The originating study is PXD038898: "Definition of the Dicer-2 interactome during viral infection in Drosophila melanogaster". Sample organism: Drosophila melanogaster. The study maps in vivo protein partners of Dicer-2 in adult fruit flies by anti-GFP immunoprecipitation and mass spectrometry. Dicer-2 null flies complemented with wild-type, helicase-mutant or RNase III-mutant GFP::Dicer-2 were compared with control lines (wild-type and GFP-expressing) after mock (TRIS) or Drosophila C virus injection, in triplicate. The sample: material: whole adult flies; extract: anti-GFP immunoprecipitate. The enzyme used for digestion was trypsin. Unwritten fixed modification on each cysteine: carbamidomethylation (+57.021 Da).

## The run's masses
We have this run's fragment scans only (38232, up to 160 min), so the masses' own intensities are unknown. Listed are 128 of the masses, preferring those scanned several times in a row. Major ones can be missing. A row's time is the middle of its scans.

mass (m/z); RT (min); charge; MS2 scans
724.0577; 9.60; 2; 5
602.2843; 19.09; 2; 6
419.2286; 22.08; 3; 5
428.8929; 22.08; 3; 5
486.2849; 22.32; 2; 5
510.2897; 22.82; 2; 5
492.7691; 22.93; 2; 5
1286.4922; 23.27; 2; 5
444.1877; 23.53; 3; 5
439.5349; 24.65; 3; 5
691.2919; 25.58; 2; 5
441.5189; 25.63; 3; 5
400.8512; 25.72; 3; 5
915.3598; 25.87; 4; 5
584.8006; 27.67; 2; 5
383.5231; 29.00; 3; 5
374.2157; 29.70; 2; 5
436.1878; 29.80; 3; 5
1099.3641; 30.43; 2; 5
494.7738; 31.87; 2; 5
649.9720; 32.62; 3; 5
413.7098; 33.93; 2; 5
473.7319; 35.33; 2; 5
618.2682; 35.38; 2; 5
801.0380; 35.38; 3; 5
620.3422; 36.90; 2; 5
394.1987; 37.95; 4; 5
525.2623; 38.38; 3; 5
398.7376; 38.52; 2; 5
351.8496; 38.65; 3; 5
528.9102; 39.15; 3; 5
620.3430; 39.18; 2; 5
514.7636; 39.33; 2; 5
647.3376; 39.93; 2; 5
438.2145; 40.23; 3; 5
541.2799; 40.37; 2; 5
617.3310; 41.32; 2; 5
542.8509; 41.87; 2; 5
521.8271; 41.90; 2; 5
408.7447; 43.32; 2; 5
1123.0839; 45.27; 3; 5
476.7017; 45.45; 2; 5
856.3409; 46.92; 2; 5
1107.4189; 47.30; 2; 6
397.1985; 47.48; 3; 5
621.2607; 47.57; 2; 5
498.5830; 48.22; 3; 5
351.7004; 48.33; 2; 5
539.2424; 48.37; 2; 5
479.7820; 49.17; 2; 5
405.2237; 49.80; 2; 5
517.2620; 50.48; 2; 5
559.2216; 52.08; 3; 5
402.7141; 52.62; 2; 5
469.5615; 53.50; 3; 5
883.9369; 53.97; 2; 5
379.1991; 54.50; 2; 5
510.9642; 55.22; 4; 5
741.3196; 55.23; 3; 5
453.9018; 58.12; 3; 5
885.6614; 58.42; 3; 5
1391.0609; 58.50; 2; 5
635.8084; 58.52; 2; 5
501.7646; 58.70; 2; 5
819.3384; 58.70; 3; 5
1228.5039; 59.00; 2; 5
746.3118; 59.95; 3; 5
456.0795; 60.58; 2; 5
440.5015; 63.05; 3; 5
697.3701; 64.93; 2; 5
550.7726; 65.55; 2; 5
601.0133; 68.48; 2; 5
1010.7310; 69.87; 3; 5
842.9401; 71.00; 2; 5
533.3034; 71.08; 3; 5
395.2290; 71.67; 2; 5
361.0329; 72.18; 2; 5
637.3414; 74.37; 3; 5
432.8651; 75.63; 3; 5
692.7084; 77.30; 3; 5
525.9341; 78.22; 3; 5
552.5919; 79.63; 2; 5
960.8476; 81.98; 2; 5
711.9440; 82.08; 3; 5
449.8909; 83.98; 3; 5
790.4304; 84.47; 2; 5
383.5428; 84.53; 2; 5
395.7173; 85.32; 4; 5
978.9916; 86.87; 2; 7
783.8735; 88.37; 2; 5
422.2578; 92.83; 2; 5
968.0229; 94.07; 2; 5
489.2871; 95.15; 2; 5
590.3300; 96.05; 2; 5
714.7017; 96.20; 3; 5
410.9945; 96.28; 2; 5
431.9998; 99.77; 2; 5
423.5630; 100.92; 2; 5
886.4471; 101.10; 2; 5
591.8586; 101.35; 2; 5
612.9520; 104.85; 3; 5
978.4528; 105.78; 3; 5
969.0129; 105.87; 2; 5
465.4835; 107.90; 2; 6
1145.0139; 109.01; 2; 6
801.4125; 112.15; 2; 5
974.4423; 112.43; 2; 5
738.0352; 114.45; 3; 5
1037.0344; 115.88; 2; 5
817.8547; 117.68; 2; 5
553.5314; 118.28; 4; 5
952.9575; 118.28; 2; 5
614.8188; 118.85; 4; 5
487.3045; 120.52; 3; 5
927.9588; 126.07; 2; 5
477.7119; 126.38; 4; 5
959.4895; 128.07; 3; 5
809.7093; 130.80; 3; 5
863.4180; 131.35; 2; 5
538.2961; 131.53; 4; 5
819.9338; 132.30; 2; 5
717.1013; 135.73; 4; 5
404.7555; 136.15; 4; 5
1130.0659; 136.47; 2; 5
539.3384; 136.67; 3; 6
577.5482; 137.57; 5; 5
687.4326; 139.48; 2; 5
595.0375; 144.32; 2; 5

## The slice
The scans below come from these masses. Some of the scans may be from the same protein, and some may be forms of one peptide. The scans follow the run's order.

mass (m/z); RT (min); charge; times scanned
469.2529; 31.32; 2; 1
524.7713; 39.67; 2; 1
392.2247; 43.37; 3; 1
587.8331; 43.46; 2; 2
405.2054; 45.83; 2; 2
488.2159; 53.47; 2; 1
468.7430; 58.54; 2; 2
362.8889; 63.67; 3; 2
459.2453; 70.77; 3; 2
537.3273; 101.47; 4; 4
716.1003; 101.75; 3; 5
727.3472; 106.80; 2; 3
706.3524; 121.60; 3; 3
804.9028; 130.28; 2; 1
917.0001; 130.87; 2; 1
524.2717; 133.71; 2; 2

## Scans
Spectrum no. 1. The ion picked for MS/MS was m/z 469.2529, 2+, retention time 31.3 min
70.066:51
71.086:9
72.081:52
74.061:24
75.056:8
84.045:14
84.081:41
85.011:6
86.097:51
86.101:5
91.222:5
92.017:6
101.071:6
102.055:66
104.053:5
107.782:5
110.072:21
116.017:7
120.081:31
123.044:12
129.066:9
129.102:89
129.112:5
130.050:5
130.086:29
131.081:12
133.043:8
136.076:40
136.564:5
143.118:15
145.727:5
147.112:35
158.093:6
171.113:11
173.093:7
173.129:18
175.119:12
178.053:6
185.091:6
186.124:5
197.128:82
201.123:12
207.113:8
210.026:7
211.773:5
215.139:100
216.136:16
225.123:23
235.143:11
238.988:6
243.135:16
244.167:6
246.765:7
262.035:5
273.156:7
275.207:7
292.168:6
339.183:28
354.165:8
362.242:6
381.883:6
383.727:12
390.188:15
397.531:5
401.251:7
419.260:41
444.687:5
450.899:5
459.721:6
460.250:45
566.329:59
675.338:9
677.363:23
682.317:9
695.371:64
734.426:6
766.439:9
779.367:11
Likeliest peptide: EIEFGSKK [99%]
Peak annotations: 84.045 imm E-H2O, 84.081 imm K-NH3, 86.097 imm L/I, 102.055 a1, 120.081 imm F, 129.102 y1-H2O, 130.086 y1-NH3, 147.112 y1, 215.139 a2, 216.136 internal SK, 225.123 b2-H2O, 243.135 b2, 273.156 internal GSK, 275.207 y2, 339.183 y6-H2O++, 354.165 b3-H2O, 362.242 y3, 401.251 y4-H2O, 419.260 y4, 460.250 parent-H2O++, 566.329 y5, 677.363 y6-H2O, 695.371 y6

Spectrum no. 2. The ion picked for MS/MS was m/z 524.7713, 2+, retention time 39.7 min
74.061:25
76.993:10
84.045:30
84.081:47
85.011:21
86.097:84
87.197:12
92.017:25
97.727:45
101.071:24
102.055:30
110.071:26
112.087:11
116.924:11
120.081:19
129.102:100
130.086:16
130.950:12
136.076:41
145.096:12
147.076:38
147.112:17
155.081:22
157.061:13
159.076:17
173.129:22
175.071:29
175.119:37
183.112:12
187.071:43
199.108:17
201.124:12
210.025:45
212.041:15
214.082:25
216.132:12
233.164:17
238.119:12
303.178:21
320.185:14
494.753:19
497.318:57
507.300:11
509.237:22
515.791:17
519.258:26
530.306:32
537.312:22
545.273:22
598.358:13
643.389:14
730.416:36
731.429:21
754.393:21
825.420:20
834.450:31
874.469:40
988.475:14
Likeliest peptide: SSGSSLNIQR [99%]
Peak annotations: 84.045 imm Q-NH3, 86.097 imm L/I, 101.071 imm Q, 112.087 imm R-NH3, 147.076 a2, 157.061 b2-H2O, 175.071 b2, 175.119 y1, 214.082 b3-H2O, 303.178 y2, 530.306 y4, 643.389 y5, 730.416 y6, 874.469 y8

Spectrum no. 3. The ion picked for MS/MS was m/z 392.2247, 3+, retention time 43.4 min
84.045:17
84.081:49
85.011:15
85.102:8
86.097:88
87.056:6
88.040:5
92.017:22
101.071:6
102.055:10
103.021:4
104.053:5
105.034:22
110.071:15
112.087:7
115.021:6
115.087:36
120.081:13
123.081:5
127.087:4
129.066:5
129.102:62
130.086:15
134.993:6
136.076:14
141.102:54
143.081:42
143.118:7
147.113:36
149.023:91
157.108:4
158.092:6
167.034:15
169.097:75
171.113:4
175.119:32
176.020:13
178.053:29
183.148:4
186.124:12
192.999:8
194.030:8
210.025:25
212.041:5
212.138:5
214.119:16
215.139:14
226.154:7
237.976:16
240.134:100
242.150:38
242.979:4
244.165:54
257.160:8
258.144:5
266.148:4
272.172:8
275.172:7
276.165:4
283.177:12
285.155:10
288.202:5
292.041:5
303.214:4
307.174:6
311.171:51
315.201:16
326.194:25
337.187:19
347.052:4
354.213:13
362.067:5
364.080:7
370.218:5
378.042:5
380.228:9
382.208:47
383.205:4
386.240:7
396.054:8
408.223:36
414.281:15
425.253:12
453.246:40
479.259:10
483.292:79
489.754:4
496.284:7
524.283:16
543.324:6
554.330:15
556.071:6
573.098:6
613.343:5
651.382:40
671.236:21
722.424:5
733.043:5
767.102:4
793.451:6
Likeliest peptide: AAAPAAAPAPAAPK [99%]
Peak annotations: 84.081 imm K-NH3, 115.087 a2, 129.102 y1-H2O, 130.086 y1-NH3, 143.081 b2, 147.113 y1, 186.124 a3, 214.119 b3, 226.154 y2-H2O, 240.134 internal AAP, 242.150 y5++, 244.165 y2, 266.148 internal PAP, 283.177 a4, 311.171 b4, 315.201 y3, 326.194 y7++, 337.187 internal APAP, 354.213 a5, 382.208 b5, 386.240 y4, 408.223 internal PAAAP, 425.253 a6, 453.246 b6, 479.259 internal PAAAPA, 483.292 y5, 496.284 a7, 524.283 b7, 554.330 y6, 651.382 y7, 722.424 y8, 793.451 y9

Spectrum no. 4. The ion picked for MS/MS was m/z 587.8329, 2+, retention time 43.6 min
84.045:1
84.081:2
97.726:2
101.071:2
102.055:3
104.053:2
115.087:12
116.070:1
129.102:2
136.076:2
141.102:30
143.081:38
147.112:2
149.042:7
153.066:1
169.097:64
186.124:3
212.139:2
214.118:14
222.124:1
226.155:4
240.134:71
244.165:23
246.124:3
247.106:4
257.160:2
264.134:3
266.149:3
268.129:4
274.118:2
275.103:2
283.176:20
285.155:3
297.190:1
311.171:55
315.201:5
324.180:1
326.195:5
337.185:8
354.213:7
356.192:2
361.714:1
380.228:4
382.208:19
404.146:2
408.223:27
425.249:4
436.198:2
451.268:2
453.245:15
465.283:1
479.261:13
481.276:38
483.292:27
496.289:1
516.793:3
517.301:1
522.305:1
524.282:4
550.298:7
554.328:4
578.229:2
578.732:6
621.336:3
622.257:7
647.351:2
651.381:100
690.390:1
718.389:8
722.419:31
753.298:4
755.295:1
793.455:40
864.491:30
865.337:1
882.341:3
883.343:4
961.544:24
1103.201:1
Same neutral mass as scan 3, in a different charge state and at about the same time. The peaks in common include that scan's y2, y3, y5, y6, y7, y7++, y8 and y9.
Likeliest peptide: AAAPAAAPAPAAPK [99%]
Peak annotations: 84.081 imm K-NH3, 115.087 a2, 129.102 y1-H2O, 141.102 internal AP-CO, 143.081 b2, 147.112 y1, 169.097 internal AP, 186.124 a3, 214.118 b3, 226.155 y2-H2O, 240.134 internal AAP, 244.165 y2, 266.149 internal PAP, 283.176 a4, 297.190 y3-H2O, 311.171 b4, 315.201 y3, 326.195 y7++, 337.185 internal APAP, 354.213 a5, 361.714 y8++, 382.208 b5, 408.223 internal PAAAP, 425.249 a6, 453.245 b6, 479.261 internal PAAAPA, 481.276 y11++, 483.292 y5, 496.289 a7, 516.793 y12++, 524.282 b7, 554.328 y6, 621.336 b8, 651.381 y7, 722.419 y8, 793.455 y9, 864.491 y10, 961.544 y11
Probably co-isolated: QYEMGECTR, 2+, precursor 587.24. Ions: 436.198 y3, 622.257 y5, 753.298 y6, 882.341 y7

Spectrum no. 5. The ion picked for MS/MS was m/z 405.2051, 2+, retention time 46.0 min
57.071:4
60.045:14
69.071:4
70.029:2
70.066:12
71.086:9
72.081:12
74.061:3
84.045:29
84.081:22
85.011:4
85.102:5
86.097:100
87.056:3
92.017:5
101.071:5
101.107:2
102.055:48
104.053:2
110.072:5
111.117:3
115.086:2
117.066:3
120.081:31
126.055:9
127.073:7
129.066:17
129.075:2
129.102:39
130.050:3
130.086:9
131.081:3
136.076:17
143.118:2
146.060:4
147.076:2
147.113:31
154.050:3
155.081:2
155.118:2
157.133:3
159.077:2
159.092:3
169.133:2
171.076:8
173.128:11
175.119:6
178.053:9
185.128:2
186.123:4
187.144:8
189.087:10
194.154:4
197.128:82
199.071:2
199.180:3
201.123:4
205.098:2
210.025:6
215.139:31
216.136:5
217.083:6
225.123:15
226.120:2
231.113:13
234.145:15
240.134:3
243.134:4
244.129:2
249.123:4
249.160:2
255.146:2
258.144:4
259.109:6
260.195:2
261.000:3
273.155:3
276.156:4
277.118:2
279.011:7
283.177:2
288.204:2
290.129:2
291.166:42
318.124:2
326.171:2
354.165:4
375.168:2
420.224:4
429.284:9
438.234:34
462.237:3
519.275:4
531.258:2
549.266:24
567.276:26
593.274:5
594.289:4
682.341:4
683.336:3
Against scan 1, this peptide measures about 128.10 Da lighter. The peaks in common include scan 1's b2 and y1. Moved by the same mass: that scan's y3 to 234.145 (y2 here), y4 to 291.166 (y3 here), y5 to 438.234 (y4 here), y6 to 567.276 (y5 here).
Likeliest peptide: EIEFGSK [99%]
Peak annotations: 60.045 imm S, 84.045 imm E-H2O, 84.081 imm K-NH3, 86.097 imm L/I, 101.107 imm K, 102.055 a1, 120.081 imm F, 129.102 y1-H2O, 130.086 y1-NH3, 147.113 y1, 205.098 internal FG, 215.139 a2, 216.136 y2-H2O, 225.123 b2-H2O, 234.145 y2, 243.134 b2, 249.123 internal EF-CO, 259.109 internal EF-H2O, 273.155 y3-H2O, 277.118 internal EF, 291.166 y3, 354.165 b3-H2O, 420.224 y4-H2O, 438.234 y4, 549.266 y5-H2O, 567.276 y5

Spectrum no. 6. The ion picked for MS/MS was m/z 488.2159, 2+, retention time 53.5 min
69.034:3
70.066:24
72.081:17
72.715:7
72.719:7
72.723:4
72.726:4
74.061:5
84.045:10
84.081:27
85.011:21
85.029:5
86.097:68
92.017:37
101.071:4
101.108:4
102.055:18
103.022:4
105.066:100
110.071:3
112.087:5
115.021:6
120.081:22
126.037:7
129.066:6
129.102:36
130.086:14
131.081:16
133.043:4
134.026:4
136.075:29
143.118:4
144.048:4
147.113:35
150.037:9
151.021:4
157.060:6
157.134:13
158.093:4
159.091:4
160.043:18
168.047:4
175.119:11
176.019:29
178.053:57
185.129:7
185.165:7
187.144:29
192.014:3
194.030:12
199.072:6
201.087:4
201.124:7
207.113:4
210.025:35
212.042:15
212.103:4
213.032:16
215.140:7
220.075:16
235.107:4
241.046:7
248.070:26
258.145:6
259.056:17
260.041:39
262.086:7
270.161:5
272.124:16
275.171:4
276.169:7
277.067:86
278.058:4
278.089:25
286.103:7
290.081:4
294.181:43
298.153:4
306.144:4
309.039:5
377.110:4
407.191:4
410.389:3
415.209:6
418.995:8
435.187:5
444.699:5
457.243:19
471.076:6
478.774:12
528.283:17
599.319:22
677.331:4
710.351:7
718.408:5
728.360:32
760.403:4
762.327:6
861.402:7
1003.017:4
Likeliest peptide: SCEAAYFK [99%]
Peak annotations: 84.045 imm E-H2O, 84.081 imm K-NH3, 101.108 imm K, 102.055 imm E, 120.081 imm F, 129.102 y1-H2O, 130.086 y1-NH3, 133.043 imm C(cam), 136.075 imm Y, 147.113 y1, 220.075 a2, 248.070 b2, 272.124 internal EAA, 276.169 y2-H2O, 294.181 y2, 306.144 internal AAY, 377.110 b3, 435.187 internal EAAY, 444.699 y7++, 457.243 y3, 528.283 y4, 599.319 y5, 710.351 y6-H2O, 728.360 y6

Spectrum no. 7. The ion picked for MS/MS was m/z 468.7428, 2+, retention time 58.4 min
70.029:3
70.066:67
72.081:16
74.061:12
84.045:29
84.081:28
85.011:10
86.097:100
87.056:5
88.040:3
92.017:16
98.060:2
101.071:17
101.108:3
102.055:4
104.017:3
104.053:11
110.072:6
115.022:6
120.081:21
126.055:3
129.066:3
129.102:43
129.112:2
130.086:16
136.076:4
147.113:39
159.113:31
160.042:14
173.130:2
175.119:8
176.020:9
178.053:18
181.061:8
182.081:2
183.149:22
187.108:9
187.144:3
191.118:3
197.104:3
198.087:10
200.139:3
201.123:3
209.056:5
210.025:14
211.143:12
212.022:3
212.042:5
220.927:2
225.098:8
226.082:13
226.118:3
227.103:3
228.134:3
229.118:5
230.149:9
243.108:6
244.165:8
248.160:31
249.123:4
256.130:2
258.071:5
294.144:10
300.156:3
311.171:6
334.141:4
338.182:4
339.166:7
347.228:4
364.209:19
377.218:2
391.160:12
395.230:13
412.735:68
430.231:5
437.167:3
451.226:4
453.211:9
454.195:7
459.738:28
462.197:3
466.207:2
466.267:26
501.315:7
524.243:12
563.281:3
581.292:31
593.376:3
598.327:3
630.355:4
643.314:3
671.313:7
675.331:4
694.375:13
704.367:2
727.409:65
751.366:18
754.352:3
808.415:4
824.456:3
Likeliest peptide: QNLDAFTK [99%]
Peak annotations: 74.061 imm T, 84.045 imm Q-NH3, 84.081 imm K-NH3, 86.097 imm L/I, 87.056 imm N, 88.040 imm D, 101.071 a1, 101.108 imm K, 120.081 imm F, 129.102 y1-H2O, 130.086 y1-NH3, 147.113 y1, 225.098 b2-H2O, 226.082 b2-NH3, 230.149 y2-H2O, 243.108 b2, 248.160 y2, 300.156 internal LDA, 334.141 internal DAF, 338.182 b3-H2O, 339.166 b3-NH3, 377.218 y3-H2O, 395.230 y3, 453.211 b4-H2O, 454.195 b4-NH3, 459.738 parent-H2O++, 466.267 y4, 524.243 b5-H2O, 563.281 y5-H2O, 581.292 y5, 671.313 b6-H2O, 694.375 y6, 808.415 y7
Probably co-isolated: LPPEVINR, 2+, precursor 469.28. Ions: 175.119 y1, 211.143 b2, 501.315 y4, 630.355 y5, 727.409 y6, 824.456 y7

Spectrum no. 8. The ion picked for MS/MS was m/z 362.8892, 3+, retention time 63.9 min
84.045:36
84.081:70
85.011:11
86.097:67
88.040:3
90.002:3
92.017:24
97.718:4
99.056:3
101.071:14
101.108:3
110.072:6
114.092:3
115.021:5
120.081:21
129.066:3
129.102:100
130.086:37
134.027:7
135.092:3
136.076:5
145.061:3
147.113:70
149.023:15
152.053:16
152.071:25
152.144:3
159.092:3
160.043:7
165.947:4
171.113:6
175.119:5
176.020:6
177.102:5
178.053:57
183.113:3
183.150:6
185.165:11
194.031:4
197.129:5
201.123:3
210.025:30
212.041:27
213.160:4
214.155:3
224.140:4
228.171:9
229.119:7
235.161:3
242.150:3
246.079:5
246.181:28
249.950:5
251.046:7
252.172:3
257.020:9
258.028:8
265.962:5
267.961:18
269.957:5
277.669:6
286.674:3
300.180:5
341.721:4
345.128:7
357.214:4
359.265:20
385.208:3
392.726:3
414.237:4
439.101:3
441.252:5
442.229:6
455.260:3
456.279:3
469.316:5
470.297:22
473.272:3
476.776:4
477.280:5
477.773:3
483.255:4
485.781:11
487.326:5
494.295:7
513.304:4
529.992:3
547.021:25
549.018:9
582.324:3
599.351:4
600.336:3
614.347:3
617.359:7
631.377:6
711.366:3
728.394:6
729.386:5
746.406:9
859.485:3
Likeliest peptide: VKLDGSQLVK [99%]
Peak annotations: 84.045 imm Q-NH3, 84.081 imm K-NH3, 86.097 imm L/I, 88.040 imm D, 101.071 imm Q, 101.108 imm K, 129.102 y1-H2O, 130.086 y1-NH3, 147.113 y1, 228.171 b2, 246.181 y2, 357.214 parent-NH3+++, 359.265 y3, 414.237 internal KLDG, 456.279 b4, 469.316 y4-H2O, 470.297 y4-NH3, 485.781 y9-NH3++, 487.326 y4, 494.295 y9++, 513.304 b5, 582.324 b6-H2O, 600.336 b6, 614.347 y6-NH3, 631.377 y6, 711.366 b7-NH3, 728.394 b7, 746.406 y7, 859.485 y8

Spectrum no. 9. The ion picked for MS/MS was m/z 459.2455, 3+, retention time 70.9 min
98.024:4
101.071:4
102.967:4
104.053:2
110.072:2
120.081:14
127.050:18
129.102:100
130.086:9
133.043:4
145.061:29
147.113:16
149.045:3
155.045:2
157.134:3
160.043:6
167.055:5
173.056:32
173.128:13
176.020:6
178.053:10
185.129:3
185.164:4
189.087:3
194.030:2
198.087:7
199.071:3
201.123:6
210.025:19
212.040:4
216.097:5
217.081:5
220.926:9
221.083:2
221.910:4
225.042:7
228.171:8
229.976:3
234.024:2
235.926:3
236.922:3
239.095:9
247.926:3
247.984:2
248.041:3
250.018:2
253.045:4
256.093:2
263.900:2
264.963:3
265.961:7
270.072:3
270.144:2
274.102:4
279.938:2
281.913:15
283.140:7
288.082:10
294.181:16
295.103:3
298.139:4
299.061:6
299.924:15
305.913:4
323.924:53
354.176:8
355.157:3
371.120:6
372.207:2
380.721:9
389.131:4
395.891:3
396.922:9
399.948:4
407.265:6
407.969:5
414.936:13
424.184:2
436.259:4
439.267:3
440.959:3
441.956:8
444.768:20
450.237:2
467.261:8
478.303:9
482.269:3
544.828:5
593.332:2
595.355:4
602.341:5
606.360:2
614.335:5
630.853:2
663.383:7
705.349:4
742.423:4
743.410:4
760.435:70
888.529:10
Likeliest peptide: DGDTVKPGQALFK [99%]
Peak annotations: 101.071 imm Q, 120.081 imm F, 129.102 y1-H2O, 130.086 y1-NH3, 145.061 a2, 147.113 y1, 155.045 b2-H2O, 173.056 b2, 256.093 internal GDT-H2O, 270.072 b3-H2O, 274.102 internal GDT, 283.140 internal PGQ, 288.082 b3, 294.181 y2, 354.176 internal PGQA, 371.120 b4-H2O, 372.207 y7-NH3++, 380.721 y7++, 389.131 b4, 407.265 y3, 436.259 y8-NH3++, 444.768 y8++, 467.261 internal PGQAL, 478.303 y4, 544.828 y10++, 593.332 y11-H2O++, 602.341 y11++, 606.360 y5, 630.853 y12++, 663.383 y6, 743.410 y7-NH3, 760.435 y7, 888.529 y8

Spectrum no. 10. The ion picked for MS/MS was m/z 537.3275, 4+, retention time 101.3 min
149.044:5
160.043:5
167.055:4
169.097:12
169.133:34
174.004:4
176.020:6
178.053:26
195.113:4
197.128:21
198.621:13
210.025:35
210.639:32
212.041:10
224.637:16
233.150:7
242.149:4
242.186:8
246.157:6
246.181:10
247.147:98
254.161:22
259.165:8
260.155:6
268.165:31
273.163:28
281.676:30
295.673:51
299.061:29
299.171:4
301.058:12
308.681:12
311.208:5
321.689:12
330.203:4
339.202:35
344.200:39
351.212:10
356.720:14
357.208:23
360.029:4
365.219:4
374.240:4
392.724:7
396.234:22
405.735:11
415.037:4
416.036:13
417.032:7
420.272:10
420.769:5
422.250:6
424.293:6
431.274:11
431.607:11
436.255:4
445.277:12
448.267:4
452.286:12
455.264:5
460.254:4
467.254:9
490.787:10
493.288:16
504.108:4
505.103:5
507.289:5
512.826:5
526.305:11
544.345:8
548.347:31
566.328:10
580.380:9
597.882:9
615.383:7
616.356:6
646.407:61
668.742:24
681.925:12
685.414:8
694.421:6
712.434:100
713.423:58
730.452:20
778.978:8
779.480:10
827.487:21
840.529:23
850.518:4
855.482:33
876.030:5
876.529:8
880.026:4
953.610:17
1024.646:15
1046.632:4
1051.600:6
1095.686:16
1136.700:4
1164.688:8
Likeliest peptide: AAPRPPPPAPVAALKPAVAQVK [99%]
Peak annotations: 169.097 internal AP, 169.133 internal PV-CO, 195.113 internal PP, 197.128 internal PV, 198.621 b4++, 242.149 internal VAA, 242.186 internal LK, 246.181 y2, 247.147 b5++, 254.161 internal PR, 268.165 internal APV, 295.673 b6++, 299.171 internal VAQ, 339.202 internal APVA, 344.200 b7++, 351.212 internal PRP, 356.720 y7++, 357.208 y3-NH3, 365.219 internal PAPV, 374.240 y3, 392.724 b8++, 396.234 b4, 420.769 y8++, 422.250 internal APRP, 431.274 y13+++, 431.607 y13+++ 13C, 436.255 internal PAPVA, 445.277 y4, 448.267 internal PRPP, 452.286 internal PVAAL, 460.254 internal PPPPA, 493.288 b5, 507.289 internal PAPVAA, 512.826 y10++, 526.305 b11++, 544.345 y5, 548.347 y11++, 566.328 internal PAVAQV, 580.380 internal PVAALK, 597.882 y12++, 615.383 y6, 646.407 y13++, 668.742 y20+++, 681.925 y14++, 712.434 y7, 730.452 y15++, 778.978 y16++, 779.480 y16++ 13C, 827.487 a9, 840.529 y8, 855.482 b9, 876.030 y18++, 876.529 y18++ 13C, 953.610 y9, 1024.646 y10, 1051.600 b11, 1095.686 y11

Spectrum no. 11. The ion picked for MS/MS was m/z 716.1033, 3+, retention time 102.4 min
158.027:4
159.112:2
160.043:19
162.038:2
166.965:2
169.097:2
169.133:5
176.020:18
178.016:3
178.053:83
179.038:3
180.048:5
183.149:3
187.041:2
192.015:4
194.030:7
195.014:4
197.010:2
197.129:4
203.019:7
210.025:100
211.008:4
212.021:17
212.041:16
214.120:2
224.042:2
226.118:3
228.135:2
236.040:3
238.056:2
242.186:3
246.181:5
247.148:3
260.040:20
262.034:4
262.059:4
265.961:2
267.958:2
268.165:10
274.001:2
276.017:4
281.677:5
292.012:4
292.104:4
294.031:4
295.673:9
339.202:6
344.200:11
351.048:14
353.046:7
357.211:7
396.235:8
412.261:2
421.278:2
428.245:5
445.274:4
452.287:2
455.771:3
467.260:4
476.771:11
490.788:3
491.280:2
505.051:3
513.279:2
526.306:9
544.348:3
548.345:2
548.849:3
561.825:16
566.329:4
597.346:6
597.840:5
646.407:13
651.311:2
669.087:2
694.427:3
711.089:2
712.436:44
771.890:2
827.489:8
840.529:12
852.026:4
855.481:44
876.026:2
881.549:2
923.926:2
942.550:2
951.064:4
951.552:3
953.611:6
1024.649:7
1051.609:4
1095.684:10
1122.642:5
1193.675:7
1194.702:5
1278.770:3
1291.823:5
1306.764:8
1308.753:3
The same neutral mass as scan 10, in a different charge state. Recurring here: scan 10's y7, y8, y9, y10, y11, y11++, y13++ and y18++.
Likeliest peptide: AAPRPPPPAPVAALKPAVAQVK [99%]
Peak annotations: 246.181 y2, 247.148 b5++, 268.165 internal APV, 295.673 b6++, 339.202 internal APVA, 344.200 b7++, 357.211 y3-NH3, 396.235 b4, 412.261 y8-NH3++, 428.245 b9++, 445.274 y4, 452.287 internal PVAAL, 467.260 internal PAVAQ, 476.771 b10++, 526.306 b11++, 544.348 y5, 548.345 y11++, 548.849 y11++ 13C, 561.825 b12++, 566.329 internal PAVAQV, 597.346 b13++, 646.407 y13++, 712.436 y7, 827.489 a9, 840.529 y8, 855.481 b9, 876.026 y18++, 942.550 b20-NH3++, 951.064 b20++, 953.611 y9, 1024.649 y10, 1051.609 b11, 1095.684 y11, 1122.642 b12, 1193.675 b13, 1278.770 a14, 1291.823 y13, 1306.764 b14

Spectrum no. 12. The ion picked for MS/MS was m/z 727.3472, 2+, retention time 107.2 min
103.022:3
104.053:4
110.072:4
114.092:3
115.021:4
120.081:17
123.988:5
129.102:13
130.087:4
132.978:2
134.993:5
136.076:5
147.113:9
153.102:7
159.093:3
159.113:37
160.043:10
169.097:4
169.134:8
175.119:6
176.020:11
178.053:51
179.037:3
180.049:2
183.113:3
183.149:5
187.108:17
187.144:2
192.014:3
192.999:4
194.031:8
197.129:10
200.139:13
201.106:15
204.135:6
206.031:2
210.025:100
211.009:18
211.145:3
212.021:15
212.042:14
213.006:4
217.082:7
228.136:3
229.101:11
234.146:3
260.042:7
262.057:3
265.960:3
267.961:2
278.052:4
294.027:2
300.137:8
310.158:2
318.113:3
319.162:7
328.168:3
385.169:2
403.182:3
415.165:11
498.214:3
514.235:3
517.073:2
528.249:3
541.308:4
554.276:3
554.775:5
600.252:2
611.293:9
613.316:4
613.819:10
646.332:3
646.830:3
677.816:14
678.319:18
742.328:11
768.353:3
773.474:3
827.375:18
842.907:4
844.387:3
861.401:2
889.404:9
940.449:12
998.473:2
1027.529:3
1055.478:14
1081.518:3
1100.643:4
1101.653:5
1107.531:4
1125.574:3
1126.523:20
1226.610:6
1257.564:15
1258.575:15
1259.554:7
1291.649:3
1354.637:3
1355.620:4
Likeliest peptide: VPMADITDICYR [99%]
Peak annotations: 104.053 imm M, 136.076 imm Y, 169.134 a2, 175.119 y1, 197.129 b2, 310.158 b3-H2O, 328.168 b3, 498.214 y3, 514.235 b5, 528.249 y8++, 611.293 y4, 677.816 y11++, 678.319 y11++ 13C, 827.375 y6, 940.449 y7, 1055.478 y8, 1126.523 y9, 1257.564 y10, 1258.575 y10 13C, 1354.637 y11

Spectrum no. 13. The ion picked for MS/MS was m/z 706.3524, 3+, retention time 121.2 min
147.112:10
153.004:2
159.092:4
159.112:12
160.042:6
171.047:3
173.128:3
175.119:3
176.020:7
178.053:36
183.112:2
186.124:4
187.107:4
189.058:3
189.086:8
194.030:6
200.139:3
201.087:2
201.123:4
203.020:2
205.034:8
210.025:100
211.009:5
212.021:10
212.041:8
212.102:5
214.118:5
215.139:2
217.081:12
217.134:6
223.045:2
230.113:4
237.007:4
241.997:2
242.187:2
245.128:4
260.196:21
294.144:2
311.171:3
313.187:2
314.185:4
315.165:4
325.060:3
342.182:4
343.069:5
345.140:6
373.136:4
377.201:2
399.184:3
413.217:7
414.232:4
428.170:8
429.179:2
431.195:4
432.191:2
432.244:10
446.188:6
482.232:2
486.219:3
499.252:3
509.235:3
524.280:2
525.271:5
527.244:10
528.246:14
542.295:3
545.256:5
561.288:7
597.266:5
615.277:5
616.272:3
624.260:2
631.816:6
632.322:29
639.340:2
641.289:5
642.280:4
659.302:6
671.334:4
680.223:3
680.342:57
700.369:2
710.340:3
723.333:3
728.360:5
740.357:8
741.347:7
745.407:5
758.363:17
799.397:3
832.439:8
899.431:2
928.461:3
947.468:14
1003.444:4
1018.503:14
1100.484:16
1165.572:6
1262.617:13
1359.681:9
Likeliest peptide: SEQTVNVPPFADSIAEGDIK [99%]
Peak annotations: 147.112 y1, 173.128 internal TV-CO, 183.112 internal TV-H2O, 186.124 internal VN-CO, 189.086 a2, 201.087 internal AE, 201.123 internal TV, 212.102 internal QT-H2O, 214.118 internal VN, 217.081 b2, 217.134 internal PF-CO, 230.113 internal QT, 242.187 y2-H2O, 245.128 internal PF, 260.196 y2, 311.171 internal NVP, 313.187 internal VNV, 315.165 internal TVN, 342.182 internal PPF, 345.140 b3, 373.136 internal AEGD, 413.217 internal PPFA, 414.232 y4-H2O, 431.195 internal PFAD, 432.244 y4, 446.188 b4, 527.244 b5-H2O, 528.246 internal PPFAD, 545.256 b5, 561.288 y5, 615.277 internal PPFADS, 631.816 y12++, 632.322 y6, 641.289 b6-H2O, 659.302 b6, 671.334 y13-H2O++, 680.342 y13++, 740.357 b7-H2O, 741.347 b7-NH3, 745.407 y7, 758.363 b7, 832.439 y8, 947.468 y9, 1018.503 y10, 1165.572 y11, 1262.617 y12, 1359.681 y13

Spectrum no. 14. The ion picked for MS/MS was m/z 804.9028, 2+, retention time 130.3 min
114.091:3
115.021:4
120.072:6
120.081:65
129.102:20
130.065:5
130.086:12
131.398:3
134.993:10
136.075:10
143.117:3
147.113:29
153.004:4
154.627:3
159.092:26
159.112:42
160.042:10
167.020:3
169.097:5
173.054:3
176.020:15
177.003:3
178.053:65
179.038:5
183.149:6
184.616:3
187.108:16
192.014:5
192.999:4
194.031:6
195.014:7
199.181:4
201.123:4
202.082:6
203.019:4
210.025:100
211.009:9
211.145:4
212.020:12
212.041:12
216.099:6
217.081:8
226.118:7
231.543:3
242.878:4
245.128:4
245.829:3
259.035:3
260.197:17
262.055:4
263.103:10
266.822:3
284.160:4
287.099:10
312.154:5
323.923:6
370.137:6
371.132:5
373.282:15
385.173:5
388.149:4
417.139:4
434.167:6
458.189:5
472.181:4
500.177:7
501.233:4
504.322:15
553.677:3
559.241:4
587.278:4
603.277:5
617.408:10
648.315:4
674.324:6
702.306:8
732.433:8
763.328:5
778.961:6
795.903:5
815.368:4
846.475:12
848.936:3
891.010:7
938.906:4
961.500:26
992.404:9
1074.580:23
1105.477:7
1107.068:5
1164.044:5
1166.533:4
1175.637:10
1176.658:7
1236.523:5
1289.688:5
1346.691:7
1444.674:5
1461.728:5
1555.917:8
Likeliest peptide: no peptide assigned

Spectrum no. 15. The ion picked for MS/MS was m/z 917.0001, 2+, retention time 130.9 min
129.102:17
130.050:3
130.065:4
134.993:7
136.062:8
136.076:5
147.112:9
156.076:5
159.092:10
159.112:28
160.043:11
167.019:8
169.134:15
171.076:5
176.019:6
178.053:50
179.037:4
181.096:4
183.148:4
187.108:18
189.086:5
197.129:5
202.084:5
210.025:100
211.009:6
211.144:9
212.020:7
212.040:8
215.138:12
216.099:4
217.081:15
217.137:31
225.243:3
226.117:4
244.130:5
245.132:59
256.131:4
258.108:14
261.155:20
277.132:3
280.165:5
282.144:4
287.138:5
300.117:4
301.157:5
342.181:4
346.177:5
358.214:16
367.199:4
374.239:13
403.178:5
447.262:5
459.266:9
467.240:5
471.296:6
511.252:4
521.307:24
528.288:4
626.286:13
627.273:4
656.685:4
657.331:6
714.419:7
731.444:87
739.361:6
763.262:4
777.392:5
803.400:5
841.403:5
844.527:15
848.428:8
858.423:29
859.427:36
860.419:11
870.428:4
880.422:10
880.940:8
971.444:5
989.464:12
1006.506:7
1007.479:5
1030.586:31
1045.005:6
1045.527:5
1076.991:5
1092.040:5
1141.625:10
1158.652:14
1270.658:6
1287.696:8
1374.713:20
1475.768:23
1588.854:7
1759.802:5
Likeliest peptide: LMITSEQGEIPIFLNK [90%]
Peak annotations: 129.102 y1-H2O, 147.112 y1, 171.076 internal TS-H2O, 183.148 internal IP-CO, 189.086 internal TS, 197.129 internal IT-H2O, 211.144 internal IP, 215.138 internal IT, 217.081 internal SE, 217.137 a2, 244.130 y2-NH3, 245.132 b2, 258.108 internal EQ, 261.155 y2, 346.177 internal MIT, 358.214 b3, 374.239 y3, 459.266 b4, 471.296 internal IPIF, 521.307 y4, 528.288 b5-H2O, 657.331 b6-H2O, 714.419 y6-NH3, 731.444 y6, 803.400 b7, 844.527 y7, 860.419 b8, 971.444 b9-H2O, 989.464 b9, 1030.586 y9, 1141.625 y10-NH3, 1158.652 y10, 1270.658 y11-NH3, 1287.696 y11, 1374.713 y12, 1475.768 y13, 1588.854 y14

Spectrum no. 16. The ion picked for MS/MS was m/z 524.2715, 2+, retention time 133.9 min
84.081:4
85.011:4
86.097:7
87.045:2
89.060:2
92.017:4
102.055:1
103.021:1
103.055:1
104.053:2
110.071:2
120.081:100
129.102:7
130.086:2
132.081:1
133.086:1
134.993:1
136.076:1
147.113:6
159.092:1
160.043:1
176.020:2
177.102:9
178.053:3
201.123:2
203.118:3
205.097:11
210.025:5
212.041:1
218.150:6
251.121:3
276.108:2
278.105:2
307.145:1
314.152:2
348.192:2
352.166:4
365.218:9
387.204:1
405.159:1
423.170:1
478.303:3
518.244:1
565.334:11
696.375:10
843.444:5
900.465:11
Likeliest peptide: FGFMSIFAK [99%]
Peak annotations: 84.081 imm K-NH3, 86.097 imm L/I, 104.053 imm M, 120.081 imm F, 129.102 y1-H2O, 130.086 y1-NH3, 147.113 y1, 177.102 a2, 201.123 y2-NH3, 205.097 b2, 218.150 y2, 348.192 y3-NH3, 352.166 b3, 365.218 y3, 423.170 internal GFMS, 478.303 y4, 565.334 y5, 696.375 y6, 843.444 y7, 900.465 y8

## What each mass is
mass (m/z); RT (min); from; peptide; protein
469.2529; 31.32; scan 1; EIEFGSKK; RpS7
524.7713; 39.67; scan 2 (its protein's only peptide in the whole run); SSGSSLNIQR; Rip11 (rests on one peptide)
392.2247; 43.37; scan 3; AAAPAAAPAPAAPK; Dlst
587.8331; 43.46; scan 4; AAAPAAAPAPAAPK; Dlst
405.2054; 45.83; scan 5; EIEFGSK; RpS7
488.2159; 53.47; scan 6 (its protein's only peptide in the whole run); SCEAAYFK; Ppil4 (rests on one peptide)
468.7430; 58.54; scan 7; QNLDAFTK; Dlst
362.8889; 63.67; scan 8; VKLDGSQLVK; RpS7
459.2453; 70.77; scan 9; DGDTVKPGQALFK; Dlst
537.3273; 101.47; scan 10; AAPRPPPPAPVAALKPAVAQVK; Dlst
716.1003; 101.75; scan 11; AAPRPPPPAPVAALKPAVAQVK; Dlst
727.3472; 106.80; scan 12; VPMADITDICYR; LD24704p (Q9W526)
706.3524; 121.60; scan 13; SEQTVNVPPFADSIAEGDIK; Dlst
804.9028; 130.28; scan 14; unknown; -
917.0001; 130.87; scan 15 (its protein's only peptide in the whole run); LMITSEQGEIPIFLNK; RhoGAPp190 (rests on one peptide)
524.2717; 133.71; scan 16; FGFMSIFAK; Dlst

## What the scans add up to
- Scans 1, 5 and 8: 3 peptides of Small ribosomal subunit protein eS7 (RpS7, Q9VA91). These scans cover residues 49-56 and 144-153 of its 194 residues.
- Scans 3, 4, 7, 9, 10, 11, 13 and 16: 6 peptides of Dihydrolipoyllysine-residue succinyltransferase component of 2-oxoglutarate dehydrogenase complex, mitochondrial (Dlst, Q9VGQ1). These scans cover residues 75-94, 136-148, 158-171, 202-223, 282-289 and 295-303 of its 468 residues.